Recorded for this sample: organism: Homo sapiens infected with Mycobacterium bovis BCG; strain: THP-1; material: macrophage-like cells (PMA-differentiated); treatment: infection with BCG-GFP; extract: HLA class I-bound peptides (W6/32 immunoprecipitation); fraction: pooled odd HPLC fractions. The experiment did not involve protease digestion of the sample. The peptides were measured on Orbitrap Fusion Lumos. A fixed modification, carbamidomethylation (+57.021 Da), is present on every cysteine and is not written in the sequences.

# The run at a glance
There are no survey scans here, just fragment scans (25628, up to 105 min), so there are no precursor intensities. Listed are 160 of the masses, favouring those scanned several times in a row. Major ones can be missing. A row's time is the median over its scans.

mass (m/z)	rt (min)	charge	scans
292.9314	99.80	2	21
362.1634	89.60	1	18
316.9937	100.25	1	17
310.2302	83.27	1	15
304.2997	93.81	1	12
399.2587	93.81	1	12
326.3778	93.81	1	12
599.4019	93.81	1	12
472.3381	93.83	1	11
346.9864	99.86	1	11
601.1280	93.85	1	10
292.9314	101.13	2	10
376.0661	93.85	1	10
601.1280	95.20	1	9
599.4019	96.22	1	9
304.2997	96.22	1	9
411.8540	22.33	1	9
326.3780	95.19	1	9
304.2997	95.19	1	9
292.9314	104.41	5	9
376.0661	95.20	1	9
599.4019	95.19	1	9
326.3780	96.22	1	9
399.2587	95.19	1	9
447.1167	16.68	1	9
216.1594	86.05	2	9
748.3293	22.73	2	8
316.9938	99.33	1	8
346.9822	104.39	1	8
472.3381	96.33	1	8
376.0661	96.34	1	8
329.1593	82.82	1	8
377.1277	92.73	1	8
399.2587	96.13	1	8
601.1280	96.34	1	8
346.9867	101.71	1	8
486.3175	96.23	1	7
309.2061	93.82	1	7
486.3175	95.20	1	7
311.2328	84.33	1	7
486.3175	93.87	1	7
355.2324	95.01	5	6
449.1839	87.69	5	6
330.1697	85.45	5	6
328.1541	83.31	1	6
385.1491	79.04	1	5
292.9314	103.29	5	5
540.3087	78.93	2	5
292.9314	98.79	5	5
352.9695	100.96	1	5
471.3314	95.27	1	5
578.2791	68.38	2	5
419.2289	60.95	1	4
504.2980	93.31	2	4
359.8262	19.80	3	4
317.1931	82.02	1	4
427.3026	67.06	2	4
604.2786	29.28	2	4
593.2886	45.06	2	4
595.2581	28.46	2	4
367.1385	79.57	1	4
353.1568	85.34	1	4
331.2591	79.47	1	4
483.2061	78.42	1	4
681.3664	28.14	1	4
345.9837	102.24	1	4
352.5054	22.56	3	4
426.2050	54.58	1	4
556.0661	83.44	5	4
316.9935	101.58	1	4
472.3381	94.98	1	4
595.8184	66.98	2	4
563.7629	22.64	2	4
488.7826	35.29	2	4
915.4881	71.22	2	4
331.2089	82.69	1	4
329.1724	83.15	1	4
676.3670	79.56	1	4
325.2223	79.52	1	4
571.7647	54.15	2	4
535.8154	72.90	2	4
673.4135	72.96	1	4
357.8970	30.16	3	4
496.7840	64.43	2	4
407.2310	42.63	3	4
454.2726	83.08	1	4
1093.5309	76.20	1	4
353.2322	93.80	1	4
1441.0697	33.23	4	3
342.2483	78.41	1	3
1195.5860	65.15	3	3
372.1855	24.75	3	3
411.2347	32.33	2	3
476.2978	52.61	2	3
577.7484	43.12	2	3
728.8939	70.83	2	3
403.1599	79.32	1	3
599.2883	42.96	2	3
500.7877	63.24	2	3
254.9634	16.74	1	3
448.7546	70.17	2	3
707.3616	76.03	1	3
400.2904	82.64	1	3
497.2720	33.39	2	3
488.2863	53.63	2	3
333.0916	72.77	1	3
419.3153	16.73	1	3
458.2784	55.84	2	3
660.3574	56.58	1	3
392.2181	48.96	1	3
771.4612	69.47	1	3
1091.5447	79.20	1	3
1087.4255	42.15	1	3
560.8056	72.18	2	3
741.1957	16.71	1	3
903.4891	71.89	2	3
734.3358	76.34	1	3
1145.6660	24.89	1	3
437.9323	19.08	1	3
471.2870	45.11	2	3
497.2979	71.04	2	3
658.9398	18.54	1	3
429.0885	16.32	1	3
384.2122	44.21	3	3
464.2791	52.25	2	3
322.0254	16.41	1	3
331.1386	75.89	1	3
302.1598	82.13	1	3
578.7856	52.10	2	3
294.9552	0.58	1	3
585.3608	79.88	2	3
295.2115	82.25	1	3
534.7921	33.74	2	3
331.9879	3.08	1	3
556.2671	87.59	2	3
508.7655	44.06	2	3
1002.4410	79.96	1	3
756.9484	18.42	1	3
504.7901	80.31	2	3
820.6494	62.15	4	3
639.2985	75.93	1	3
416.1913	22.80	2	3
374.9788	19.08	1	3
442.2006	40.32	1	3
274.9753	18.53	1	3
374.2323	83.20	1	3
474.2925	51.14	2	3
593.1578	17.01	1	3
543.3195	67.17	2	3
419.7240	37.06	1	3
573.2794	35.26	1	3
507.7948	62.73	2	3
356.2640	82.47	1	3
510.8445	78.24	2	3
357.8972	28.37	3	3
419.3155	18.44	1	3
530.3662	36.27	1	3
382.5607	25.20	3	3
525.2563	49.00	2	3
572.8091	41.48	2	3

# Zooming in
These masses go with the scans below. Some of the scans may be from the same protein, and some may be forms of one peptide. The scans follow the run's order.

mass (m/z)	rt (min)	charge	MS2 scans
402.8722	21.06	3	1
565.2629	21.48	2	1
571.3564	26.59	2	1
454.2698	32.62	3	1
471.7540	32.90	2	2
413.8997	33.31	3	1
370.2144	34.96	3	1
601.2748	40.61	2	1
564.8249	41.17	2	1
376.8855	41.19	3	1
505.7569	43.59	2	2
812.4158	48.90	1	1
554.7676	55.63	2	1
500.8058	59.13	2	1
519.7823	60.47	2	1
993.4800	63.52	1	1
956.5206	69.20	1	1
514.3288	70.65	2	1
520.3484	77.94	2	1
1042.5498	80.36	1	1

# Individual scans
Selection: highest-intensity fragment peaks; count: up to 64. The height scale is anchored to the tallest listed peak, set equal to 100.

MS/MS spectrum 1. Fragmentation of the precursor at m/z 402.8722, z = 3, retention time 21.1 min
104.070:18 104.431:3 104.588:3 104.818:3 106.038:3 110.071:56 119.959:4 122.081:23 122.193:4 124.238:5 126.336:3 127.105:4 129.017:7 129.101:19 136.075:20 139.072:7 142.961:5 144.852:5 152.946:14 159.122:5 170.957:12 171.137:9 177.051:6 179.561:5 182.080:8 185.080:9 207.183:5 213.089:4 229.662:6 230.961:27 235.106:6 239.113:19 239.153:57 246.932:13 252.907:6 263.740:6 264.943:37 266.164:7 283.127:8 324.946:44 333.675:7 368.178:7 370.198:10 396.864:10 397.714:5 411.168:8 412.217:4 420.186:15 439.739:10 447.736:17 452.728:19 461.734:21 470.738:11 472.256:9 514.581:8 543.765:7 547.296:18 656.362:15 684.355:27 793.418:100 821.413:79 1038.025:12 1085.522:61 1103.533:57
Call: not identified

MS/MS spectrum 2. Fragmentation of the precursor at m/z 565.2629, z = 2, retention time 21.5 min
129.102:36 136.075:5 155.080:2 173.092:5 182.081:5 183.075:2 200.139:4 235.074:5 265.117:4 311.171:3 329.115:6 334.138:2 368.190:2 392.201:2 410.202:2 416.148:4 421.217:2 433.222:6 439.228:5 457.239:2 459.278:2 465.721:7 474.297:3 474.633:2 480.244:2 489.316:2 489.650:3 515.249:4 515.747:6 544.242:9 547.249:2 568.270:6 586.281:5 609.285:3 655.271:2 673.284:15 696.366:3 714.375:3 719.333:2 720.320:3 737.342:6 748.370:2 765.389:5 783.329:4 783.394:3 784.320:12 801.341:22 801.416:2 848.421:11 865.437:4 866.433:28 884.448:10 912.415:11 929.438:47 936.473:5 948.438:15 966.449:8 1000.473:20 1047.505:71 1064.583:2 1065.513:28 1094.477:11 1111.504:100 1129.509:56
Call: EAKQEKSM[Oxidation]Y
Probability: 99%
What each peak is: 136.075 [Y immonium], 173.092 [a2], 182.081 [y1], 183.075 [b2-H2O], 265.117 [y2-CH4SO], 311.171 [b3-H2O], 329.115 [y2], 392.201 [b7-H2O^2], 416.148 [y3], 439.228 [b4-H2O], 457.239 [b4], 465.721 [b8-H2O^2], 480.244 [y4-CH4SO], 544.242 [y4], 568.270 [b5-H2O], 586.281 [b5], 609.285 [y5-CH4SO], 655.271 [y5-H2O], 673.284 [y5], 696.366 [b6-H2O], 714.375 [b6], 737.342 [y6-CH4SO], 783.329 [y6-H2O], 783.394 [b7-H2O], 784.320 [y6-NH3], 801.341 [y6], 865.437 [y7-CH4SO], 884.448 [b8-CH4SO], 912.415 [y7-NH3], 929.438 [y7], 936.473 [y8-CH4SO], 948.438 [b8], 1000.473 [y8], 1129.509 [precursor]

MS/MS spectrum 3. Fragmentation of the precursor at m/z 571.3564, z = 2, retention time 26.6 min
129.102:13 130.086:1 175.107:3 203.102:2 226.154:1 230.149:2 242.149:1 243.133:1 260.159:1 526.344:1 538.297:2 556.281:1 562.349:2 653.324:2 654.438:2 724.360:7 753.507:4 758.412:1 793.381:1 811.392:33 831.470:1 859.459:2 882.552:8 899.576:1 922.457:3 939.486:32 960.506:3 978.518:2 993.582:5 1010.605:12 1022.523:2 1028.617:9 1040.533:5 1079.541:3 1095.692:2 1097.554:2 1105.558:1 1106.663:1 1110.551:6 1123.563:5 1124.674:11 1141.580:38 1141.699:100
Call: RLQKKVEQL
Probability: 90%
What each peak is: 242.149 [y2-H2O], 243.133 [y2-NH3], 260.159 [y2], 526.344 [b4], 562.349 [precursor-H2O^2], 654.438 [b5], 753.507 [b6], 882.552 [b7], 993.582 [b8-NH3], 1010.605 [b8], 1141.699 [precursor]
Likely also present: TTKSADRVTY (2+), giving 203.102 [b2], 538.297 [y4], 653.324 [y5], 724.360 [y6], 811.392 [y7], 859.459 [b8], 939.486 [y8], 960.506 [b9], 1040.533 [y9]

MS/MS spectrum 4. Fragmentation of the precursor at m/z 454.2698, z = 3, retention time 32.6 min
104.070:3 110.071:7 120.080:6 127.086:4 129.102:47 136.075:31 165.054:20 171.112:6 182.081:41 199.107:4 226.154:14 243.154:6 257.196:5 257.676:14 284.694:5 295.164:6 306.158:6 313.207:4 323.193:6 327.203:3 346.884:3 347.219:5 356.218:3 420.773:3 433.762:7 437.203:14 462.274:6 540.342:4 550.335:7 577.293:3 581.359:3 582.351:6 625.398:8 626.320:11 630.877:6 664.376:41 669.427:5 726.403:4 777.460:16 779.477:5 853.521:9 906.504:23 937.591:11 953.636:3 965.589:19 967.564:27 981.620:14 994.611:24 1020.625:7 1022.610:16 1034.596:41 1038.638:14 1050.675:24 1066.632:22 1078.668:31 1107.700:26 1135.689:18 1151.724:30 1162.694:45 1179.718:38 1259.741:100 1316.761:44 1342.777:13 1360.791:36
Call: TPKKEINRVLY
Probability: 99%
What each peak is: 136.075 [Y immonium], 171.112 [a2], 182.081 [y1], 199.107 [b2], 226.154 [int. PK], 257.196 [int. KK], 295.164 [y2], 327.203 [b3], 550.335 [y4], 581.359 [b10-H2O^2], 664.376 [y5], 777.460 [y6], 906.504 [y7], 967.564 [b8], 1034.596 [y8], 1038.638 [a9], 1066.632 [b9], 1151.724 [a10], 1162.694 [y9], 1179.718 [b10], 1259.741 [y10], 1360.791 [precursor]

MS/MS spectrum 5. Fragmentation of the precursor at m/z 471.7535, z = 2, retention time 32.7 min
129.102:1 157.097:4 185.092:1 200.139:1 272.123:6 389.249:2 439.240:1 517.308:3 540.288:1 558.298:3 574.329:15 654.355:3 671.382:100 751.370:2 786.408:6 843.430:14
Call: VGDPGQRTL
Probability: 99%
What each peak is: 129.102 [a2], 157.097 [b2], 272.123 [b3], 389.249 [y3], 439.240 [int. PGQR], 517.308 [y4], 540.288 [int. PGQRT], 574.329 [y5], 654.355 [y6-NH3], 671.382 [y6], 786.408 [y7], 843.430 [y8]

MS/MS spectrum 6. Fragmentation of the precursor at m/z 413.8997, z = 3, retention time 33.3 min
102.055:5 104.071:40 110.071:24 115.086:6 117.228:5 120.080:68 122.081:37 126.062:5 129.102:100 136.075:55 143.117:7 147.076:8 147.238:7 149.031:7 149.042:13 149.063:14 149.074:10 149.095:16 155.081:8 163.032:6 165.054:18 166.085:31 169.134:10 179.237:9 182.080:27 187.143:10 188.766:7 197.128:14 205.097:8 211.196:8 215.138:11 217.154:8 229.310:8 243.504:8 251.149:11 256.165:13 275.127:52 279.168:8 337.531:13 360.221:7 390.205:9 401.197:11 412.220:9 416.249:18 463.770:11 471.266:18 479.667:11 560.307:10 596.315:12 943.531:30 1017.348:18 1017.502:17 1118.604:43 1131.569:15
Call: no confident match

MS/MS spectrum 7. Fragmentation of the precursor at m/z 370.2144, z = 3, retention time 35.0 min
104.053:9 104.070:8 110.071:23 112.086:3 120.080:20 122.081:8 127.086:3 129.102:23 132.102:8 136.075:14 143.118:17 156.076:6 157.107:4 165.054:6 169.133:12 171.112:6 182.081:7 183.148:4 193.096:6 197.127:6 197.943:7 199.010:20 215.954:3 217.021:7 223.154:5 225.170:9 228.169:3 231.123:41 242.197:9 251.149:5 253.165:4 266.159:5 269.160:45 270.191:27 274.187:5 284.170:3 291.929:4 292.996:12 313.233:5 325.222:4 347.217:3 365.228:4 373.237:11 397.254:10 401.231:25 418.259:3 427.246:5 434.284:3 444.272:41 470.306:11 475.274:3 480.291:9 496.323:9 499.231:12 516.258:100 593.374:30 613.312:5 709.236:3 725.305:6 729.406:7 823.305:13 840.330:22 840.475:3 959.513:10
Call: RLMDPVKHI
Probability: 99%
What each peak is: 104.053 [M immonium], 110.071 [H immonium], 112.086 [R-NH3 immonium], 127.086 [b2-NH3^2], 132.102 [y1], 169.133 [int. PV-CO], 197.127 [int. PV], 228.169 [int. VK], 242.197 [a2], 251.149 [y2-H2O], 253.165 [b2-NH3], 266.159 [int. KH], 269.160 [y2], 270.191 [b2], 325.222 [int. PVK], 365.228 [int. VKH], 373.237 [a3], 397.254 [y3], 401.231 [b3], 496.323 [y4], 499.231 [b4-NH3], 516.258 [b4], 593.374 [y5], 613.312 [b5], 840.475 [b7], 959.513 [b8-H2O]

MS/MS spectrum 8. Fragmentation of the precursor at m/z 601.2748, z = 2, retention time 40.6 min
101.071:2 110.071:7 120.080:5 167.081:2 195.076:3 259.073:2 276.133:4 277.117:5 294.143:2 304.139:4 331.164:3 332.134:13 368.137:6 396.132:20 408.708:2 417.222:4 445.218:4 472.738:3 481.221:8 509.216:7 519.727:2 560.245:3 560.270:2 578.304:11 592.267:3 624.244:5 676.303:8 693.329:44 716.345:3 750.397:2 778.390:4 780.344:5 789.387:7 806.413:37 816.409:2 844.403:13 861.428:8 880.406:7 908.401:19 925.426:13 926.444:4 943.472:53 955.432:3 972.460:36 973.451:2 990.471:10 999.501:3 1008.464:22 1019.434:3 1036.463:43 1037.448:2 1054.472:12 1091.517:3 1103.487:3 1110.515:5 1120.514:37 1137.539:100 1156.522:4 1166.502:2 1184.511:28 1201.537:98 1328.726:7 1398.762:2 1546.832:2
Call: [Gln->pyro-Glu]-QM[Oxidation]HLDRQQF
Probability: 99%
What each peak is: 101.071 [Q immonium], 110.071 [H immonium], 120.080 [F immonium], 195.076 [b2-CH4SO], 259.073 [b2], 276.133 [y2-H2O], 277.117 [y2-NH3], 294.143 [y2], 332.134 [b3-CH4SO], 368.137 [a3], 396.132 [b3], 445.218 [b4-CH4SO], 481.221 [a4], 509.216 [b4], 560.245 [b5-CH4SO], 578.304 [y4], 592.267 [precursor-H2O^2], 624.244 [b5], 676.303 [y5-NH3], 693.329 [y5], 716.345 [b6-CH4SO], 780.344 [b6], 789.387 [y6-NH3], 806.413 [y6], 844.403 [b7-CH4SO], 880.406 [a7], 908.401 [b7], 926.444 [y7-NH3], 943.472 [y7], 972.460 [b8-CH4SO], 1008.464 [a8], 1019.434 [b8-NH3], 1036.463 [b8], 1201.537 [precursor]

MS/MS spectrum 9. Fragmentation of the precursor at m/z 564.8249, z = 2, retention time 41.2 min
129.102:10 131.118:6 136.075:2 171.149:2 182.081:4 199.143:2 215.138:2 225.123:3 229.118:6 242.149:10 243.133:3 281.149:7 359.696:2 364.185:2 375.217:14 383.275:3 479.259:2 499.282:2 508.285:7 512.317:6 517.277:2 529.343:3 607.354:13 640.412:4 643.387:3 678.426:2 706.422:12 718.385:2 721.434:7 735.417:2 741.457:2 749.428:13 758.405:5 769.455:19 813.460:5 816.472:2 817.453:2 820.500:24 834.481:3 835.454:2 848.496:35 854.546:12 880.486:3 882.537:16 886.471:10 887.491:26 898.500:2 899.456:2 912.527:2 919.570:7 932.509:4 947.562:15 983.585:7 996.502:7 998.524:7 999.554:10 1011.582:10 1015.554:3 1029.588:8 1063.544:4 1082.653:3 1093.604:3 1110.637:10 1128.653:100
Call: LQKELHVVY
Probability: 99%
What each peak is: 136.075 [Y immonium], 182.081 [y1], 225.123 [b2-NH3], 242.149 [b2], 281.149 [y2], 375.217 [b6^2], 479.259 [int. ELHV], 499.282 [b4], 508.285 [y8^2], 517.277 [y4], 721.434 [a6], 749.428 [b6], 820.500 [a7], 848.496 [b7], 887.491 [y7], 919.570 [a8], 947.562 [b8], 998.524 [y8-NH3], 1015.554 [y8]

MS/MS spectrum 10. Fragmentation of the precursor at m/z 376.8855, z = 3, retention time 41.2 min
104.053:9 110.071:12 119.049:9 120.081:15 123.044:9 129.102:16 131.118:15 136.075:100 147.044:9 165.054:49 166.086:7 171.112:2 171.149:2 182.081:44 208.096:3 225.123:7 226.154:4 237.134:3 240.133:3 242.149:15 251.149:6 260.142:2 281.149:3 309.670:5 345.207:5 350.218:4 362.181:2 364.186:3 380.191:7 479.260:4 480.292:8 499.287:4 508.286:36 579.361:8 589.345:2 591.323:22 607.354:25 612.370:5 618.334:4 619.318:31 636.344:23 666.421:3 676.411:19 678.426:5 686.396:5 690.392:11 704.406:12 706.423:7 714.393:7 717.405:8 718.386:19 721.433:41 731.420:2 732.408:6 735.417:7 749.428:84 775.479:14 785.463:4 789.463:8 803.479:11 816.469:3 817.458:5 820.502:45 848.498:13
The same neutral mass as scan 9, at another charge and at about the same time. Shared peaks include scan 9's b2, b4, b6, b7, y1, y2 and y8^2.
Call: LQKELHVVY
Probability: 99%
What each peak is: 110.071 [H immonium], 136.075 [Y immonium], 182.081 [y1], 225.123 [b2-NH3], 242.149 [b2], 281.149 [y2], 350.218 [int. LHV], 362.181 [int. ELH-H2O], 380.191 [int. ELH], 479.260 [int. ELHV], 499.287 [b4], 508.286 [y8^2], 612.370 [b5], 721.433 [a6], 731.420 [b6-H2O], 732.408 [b6-NH3], 749.428 [b6], 820.502 [a7], 848.498 [b7]

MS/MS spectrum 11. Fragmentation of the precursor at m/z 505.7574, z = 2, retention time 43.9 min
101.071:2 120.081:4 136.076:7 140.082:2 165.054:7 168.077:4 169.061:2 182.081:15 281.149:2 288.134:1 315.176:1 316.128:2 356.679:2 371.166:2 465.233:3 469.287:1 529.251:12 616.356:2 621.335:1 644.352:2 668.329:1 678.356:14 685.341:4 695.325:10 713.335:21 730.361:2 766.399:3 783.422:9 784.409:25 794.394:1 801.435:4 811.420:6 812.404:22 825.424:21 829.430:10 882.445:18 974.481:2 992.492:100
Call: QGFGRPSVY
Probability: 99%
What each peak is: 101.071 [a1], 120.081 [F immonium], 136.076 [Y immonium], 168.077 [b2-H2O], 169.061 [b2-NH3], 182.081 [y1], 281.149 [y2], 316.128 [b3-NH3], 356.679 [b7-H2O^2], 465.233 [y4], 529.251 [b5-NH3], 621.335 [y5], 678.356 [y6], 713.335 [b7-NH3], 730.361 [b7], 801.435 [a8], 811.420 [b8-H2O], 812.404 [b8-NH3], 825.424 [y7], 829.430 [b8], 882.445 [y8]

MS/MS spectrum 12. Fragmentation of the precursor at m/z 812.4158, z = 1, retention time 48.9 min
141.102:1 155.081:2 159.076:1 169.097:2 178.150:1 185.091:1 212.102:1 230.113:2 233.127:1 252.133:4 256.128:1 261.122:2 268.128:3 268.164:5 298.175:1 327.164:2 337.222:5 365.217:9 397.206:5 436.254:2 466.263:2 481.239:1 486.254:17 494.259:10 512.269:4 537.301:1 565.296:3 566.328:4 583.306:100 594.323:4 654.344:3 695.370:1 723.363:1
Call: SAAPPGLEA
Probability: 98%
What each peak is: 141.102 [int. AP-CO], 155.081 [int. PG], 159.076 [b2], 169.097 [int. AP], 230.113 [b3], 252.133 [int. PPG], 268.164 [int. PGL], 327.164 [b4], 365.217 [int. PPGL], 397.206 [int. PGLE], 481.239 [b6], 486.254 [y5], 494.259 [int. PPGLE], 565.296 [y6-H2O], 566.328 [a7], 583.306 [y6], 594.323 [b7], 654.344 [y7], 695.370 [a8], 723.363 [b8]

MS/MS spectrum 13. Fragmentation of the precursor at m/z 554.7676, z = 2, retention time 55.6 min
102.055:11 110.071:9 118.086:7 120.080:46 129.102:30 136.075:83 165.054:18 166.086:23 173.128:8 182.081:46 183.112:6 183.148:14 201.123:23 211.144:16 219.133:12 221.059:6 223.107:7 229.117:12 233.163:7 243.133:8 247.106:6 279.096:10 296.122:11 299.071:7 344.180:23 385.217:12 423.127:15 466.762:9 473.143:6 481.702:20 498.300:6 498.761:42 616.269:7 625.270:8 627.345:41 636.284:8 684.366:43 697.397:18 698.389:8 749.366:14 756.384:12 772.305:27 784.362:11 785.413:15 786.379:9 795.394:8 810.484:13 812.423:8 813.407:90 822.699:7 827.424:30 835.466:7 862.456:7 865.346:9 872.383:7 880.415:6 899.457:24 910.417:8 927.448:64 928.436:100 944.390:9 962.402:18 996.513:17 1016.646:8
Call: DIRIEGENY
Probability: 99%
What each peak is: 102.055 [E immonium], 136.075 [Y immonium], 182.081 [y1], 201.123 [a2], 229.117 [b2], 279.096 [y2-NH3], 296.122 [y2], 385.217 [b3], 498.300 [b4], 627.345 [b5], 684.366 [b6], 785.413 [a7], 795.394 [b7-H2O], 813.407 [b7], 880.415 [y7], 899.457 [a8], 910.417 [b8-NH3], 927.448 [b8]

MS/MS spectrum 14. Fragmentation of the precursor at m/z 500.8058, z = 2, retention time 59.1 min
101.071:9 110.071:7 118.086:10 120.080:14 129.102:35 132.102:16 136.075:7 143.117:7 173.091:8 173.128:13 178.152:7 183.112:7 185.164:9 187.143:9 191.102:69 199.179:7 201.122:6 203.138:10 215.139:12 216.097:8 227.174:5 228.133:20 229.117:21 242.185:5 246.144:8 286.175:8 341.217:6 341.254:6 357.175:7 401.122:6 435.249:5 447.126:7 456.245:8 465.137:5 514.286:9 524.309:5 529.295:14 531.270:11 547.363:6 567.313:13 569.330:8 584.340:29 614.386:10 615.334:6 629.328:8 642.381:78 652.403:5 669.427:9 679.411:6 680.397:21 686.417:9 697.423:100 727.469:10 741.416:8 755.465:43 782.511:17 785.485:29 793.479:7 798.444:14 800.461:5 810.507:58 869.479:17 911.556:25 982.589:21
Call: KLVENLLTA
Probability: 99%
What each peak is: 173.091 [y2-H2O], 191.102 [y2], 242.185 [b2], 286.175 [y3-H2O], 341.217 [int. NLL], 341.254 [b3], 357.175 [int. ENL], 456.245 [int. LVEN], 514.286 [y5-NH3], 567.313 [b5-NH3], 584.340 [b5], 669.427 [a6], 679.411 [b6-H2O], 680.397 [b6-NH3], 697.423 [b6], 741.416 [y7-H2O], 782.511 [a7], 793.479 [b7-NH3], 810.507 [b7], 911.556 [b8]

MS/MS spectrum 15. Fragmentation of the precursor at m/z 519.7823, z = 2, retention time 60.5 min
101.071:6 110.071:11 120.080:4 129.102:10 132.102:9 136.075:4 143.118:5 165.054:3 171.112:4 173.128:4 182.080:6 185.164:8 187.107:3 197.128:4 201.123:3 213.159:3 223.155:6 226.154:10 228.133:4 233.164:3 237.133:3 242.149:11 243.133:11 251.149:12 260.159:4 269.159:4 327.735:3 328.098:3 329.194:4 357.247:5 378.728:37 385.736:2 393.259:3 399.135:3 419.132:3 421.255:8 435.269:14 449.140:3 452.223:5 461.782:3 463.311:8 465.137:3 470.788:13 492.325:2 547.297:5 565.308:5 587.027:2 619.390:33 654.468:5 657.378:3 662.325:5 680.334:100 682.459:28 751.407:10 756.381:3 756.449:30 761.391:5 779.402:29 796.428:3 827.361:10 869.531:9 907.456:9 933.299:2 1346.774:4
Call: HLNSLDVQL
Probability: 99%
What each peak is: 101.071 [Q immonium], 110.071 [H immonium], 132.102 [y1], 223.155 [a2], 242.149 [y2-H2O], 243.133 [y2-NH3], 251.149 [b2], 260.159 [y2], 452.223 [b4], 547.297 [b5-H2O], 565.308 [b5], 662.325 [b6-H2O], 680.334 [b6], 751.407 [a7], 761.391 [b7-H2O], 779.402 [b7], 907.456 [b8]
Likely also present: GLLHVFVRV (2+), giving 171.112 [b2], 421.255 [b4], 619.390 [y5], 756.449 [y6], 869.531 [y7]

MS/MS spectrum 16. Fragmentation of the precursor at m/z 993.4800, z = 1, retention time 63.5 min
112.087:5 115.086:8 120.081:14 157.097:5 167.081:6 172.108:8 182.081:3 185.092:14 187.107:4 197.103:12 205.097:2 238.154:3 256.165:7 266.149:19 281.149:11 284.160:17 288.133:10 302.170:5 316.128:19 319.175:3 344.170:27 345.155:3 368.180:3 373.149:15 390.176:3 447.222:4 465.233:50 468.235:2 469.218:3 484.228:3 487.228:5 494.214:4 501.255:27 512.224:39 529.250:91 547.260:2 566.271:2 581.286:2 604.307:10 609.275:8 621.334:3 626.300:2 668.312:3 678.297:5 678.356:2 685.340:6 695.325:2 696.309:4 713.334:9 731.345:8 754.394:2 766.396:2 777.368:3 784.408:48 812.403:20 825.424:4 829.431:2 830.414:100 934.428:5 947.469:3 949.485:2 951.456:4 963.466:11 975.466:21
Compared with scan 11, this peptide measures about 17.03 Da lighter. The peaks in common include that scan's y1, y2, y4, y5, y6 and y7. Moved by the same mass: that scan's b7 to 713.334, b8 to 812.403.
Call: [Gln->pyro-Glu]-QGFGRPSVY
Probability: 99%
What each peak is: 112.087 [R-NH3 immonium], 120.081 [F immonium], 157.097 [int. PS-CO], 167.081 [int. PS-H2O], 182.081 [y1], 185.092 [int. PS], 187.107 [int. SV], 205.097 [int. GF], 266.149 [int. PSV-H2O], 281.149 [y2], 284.160 [int. PSV], 288.133 [a3], 316.128 [b3], 345.155 [a4], 368.180 [y3], 373.149 [b4], 447.222 [y4-H2O], 465.233 [y4], 501.255 [a5], 512.224 [b5-NH3], 529.250 [b5], 604.307 [y5-NH3], 609.275 [b6-NH3], 621.334 [y5], 626.300 [b6], 678.356 [y6], 685.340 [a7], 695.325 [b7-H2O], 696.309 [b7-NH3], 713.334 [b7], 784.408 [a8], 812.403 [b8], 825.424 [y7], 975.466 [precursor-H2O]

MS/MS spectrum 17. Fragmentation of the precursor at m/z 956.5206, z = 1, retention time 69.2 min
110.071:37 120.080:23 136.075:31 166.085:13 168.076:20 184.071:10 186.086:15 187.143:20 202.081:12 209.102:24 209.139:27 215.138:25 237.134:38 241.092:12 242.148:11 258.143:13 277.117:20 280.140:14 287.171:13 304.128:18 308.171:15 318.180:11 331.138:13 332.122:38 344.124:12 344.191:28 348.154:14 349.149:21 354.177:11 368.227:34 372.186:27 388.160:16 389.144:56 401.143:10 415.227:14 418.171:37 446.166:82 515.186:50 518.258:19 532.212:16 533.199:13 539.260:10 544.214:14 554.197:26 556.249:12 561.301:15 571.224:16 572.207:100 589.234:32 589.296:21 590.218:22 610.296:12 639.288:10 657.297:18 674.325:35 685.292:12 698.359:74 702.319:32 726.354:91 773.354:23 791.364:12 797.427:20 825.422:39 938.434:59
Call: GLFEAAHVL
Probability: 99%
What each peak is: 110.071 [H immonium], 120.080 [F immonium], 318.180 [b3], 368.227 [y3], 518.258 [b5], 561.301 [a6], 589.296 [b6], 698.359 [a7], 726.354 [b7], 797.427 [a8], 825.422 [b8]

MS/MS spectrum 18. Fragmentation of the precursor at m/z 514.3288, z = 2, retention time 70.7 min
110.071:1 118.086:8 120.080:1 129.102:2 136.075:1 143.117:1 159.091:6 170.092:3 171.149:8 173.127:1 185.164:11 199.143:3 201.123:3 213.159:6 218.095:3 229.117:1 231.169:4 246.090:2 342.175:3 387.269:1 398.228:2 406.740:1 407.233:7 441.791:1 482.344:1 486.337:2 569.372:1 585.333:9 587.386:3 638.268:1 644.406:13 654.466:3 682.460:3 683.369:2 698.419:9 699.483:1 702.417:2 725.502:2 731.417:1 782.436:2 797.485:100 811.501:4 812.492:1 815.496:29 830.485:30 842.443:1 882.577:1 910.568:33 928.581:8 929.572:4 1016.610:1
Call: VLLRSIDLV
Probability: 99%
What each peak is: 118.086 [y1], 173.127 [int. SI-CO], 185.164 [a2], 201.123 [int. SI], 213.159 [b2], 229.117 [int. ID], 231.169 [y2], 482.344 [b4], 569.372 [b5], 654.466 [a6], 682.460 [b6], 702.417 [y6], 797.485 [b7], 815.496 [y7], 882.577 [a8], 910.568 [b8], 928.581 [y8]

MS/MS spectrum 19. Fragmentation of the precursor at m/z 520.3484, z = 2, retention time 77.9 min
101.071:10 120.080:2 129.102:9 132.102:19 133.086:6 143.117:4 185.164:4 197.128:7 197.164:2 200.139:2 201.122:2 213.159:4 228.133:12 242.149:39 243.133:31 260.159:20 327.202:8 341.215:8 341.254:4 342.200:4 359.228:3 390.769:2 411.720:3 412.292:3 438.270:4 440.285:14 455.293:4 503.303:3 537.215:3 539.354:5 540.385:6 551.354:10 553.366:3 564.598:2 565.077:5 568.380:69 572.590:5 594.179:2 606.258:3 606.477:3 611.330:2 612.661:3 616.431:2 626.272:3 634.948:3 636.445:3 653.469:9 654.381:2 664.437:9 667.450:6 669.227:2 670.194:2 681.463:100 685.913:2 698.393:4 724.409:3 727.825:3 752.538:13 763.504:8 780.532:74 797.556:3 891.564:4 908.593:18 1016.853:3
Call: KLVNILVQL
Probability: 99%
What each peak is: 101.071 [Q immonium], 132.102 [y1], 185.164 [int. LV-CO], 200.139 [int. NI-CO], 213.159 [int. LV], 228.133 [int. NI], 242.149 [y2-H2O], 243.133 [y2-NH3], 260.159 [y2], 327.202 [int. LVN], 341.215 [y3-H2O], 341.254 [b3], 342.200 [y3-NH3], 359.228 [y3], 390.769 [b7^2], 438.270 [b4-NH3], 440.285 [int. LVNI], 455.293 [b4], 540.385 [a5], 551.354 [b5-NH3], 568.380 [b5], 653.469 [a6], 664.437 [b6-NH3], 681.463 [b6], 752.538 [a7], 763.504 [b7-NH3], 780.532 [b7], 891.564 [b8-NH3], 908.593 [b8]

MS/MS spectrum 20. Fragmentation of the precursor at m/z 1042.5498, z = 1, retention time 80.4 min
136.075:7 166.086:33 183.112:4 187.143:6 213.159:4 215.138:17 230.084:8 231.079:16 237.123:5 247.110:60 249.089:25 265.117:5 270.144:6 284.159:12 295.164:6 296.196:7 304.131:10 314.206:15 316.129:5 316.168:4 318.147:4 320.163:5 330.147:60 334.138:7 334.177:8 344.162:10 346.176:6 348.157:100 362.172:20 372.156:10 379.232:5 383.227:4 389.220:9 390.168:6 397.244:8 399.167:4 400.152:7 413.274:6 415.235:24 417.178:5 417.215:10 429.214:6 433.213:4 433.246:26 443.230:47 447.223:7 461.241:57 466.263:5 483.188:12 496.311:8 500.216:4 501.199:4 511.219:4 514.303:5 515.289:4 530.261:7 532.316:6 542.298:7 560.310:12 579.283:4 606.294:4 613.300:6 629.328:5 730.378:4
Call: VM[Oxidation]TLVSTYL
Probability: 95%
What each peak is: 136.075 [Y immonium], 183.112 [b2-CH4SO], 247.110 [b2], 284.159 [b3-CH4SO], 295.164 [y2], 296.196 [int. TLV-H2O], 314.206 [int. TLV], 320.163 [a3], 344.162 [int. M[Oxidation]TL-H2O], 348.157 [b3], 362.172 [int. M[Oxidation]TL], 397.244 [b4-CH4SO], 433.246 [a4], 443.230 [b4-H2O], 461.241 [b4], 496.311 [b5-CH4SO], 532.316 [a5], 542.298 [b5-H2O], 560.310 [b5], 629.328 [b6-H2O], 730.378 [b7-H2O]

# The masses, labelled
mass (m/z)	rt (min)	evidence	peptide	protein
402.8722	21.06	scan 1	not assigned	-
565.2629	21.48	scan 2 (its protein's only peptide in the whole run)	EAKQEKSM[Oxidation]Y	ZNF770 (rests on one peptide)
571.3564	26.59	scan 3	RLQKKVEQL	CEBPB
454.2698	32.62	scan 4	TPKKEINRVLY	ADAR
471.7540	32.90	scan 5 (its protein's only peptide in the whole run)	VGDPGQRTL	ARID1A (rests on one peptide)
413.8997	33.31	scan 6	not assigned	-
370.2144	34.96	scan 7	RLMDPVKHI	DMXL2
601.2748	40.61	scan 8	[Gln->pyro-Glu]-QM[Oxidation]HLDRQQF	SEC24D
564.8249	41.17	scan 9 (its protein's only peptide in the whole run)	LQKELHVVY	RASA1 (rests on one peptide)
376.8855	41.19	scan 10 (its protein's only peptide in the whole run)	LQKELHVVY	RASA1 (rests on one peptide)
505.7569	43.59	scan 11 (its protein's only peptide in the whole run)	QGFGRPSVY	MFSD14B (rests on one peptide)
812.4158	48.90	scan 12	SAAPPGLEA	MZT2A (or a close relative)
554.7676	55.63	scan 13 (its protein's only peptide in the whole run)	DIRIEGENY	SELENOT (rests on one peptide)
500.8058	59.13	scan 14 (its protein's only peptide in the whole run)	KLVENLLTA	RGL1 (rests on one peptide)
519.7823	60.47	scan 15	HLNSLDVQL	DOCK8
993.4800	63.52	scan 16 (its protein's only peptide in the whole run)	[Gln->pyro-Glu]-QGFGRPSVY	MFSD14B (rests on one peptide)
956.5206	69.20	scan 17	GLFEAAHVL	DMXL2 (or a close relative)
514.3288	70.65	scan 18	VLLRSIDLV	DMXL2
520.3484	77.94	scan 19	KLVNILVQL	BIRC6
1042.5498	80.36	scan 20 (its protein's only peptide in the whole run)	VM[Oxidation]TLVSTYL	SSR3 (rests on one peptide)

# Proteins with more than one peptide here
- Scans 7, 17 and 18: 3 peptides of DmX-like protein 2 (DMXL2, Q8TDJ6, Homo sapiens). These scans cover residues 691-699, 1231-1239 and 1332-1340 of its 3036 residues. 1 of the peptides could also come from a close relative.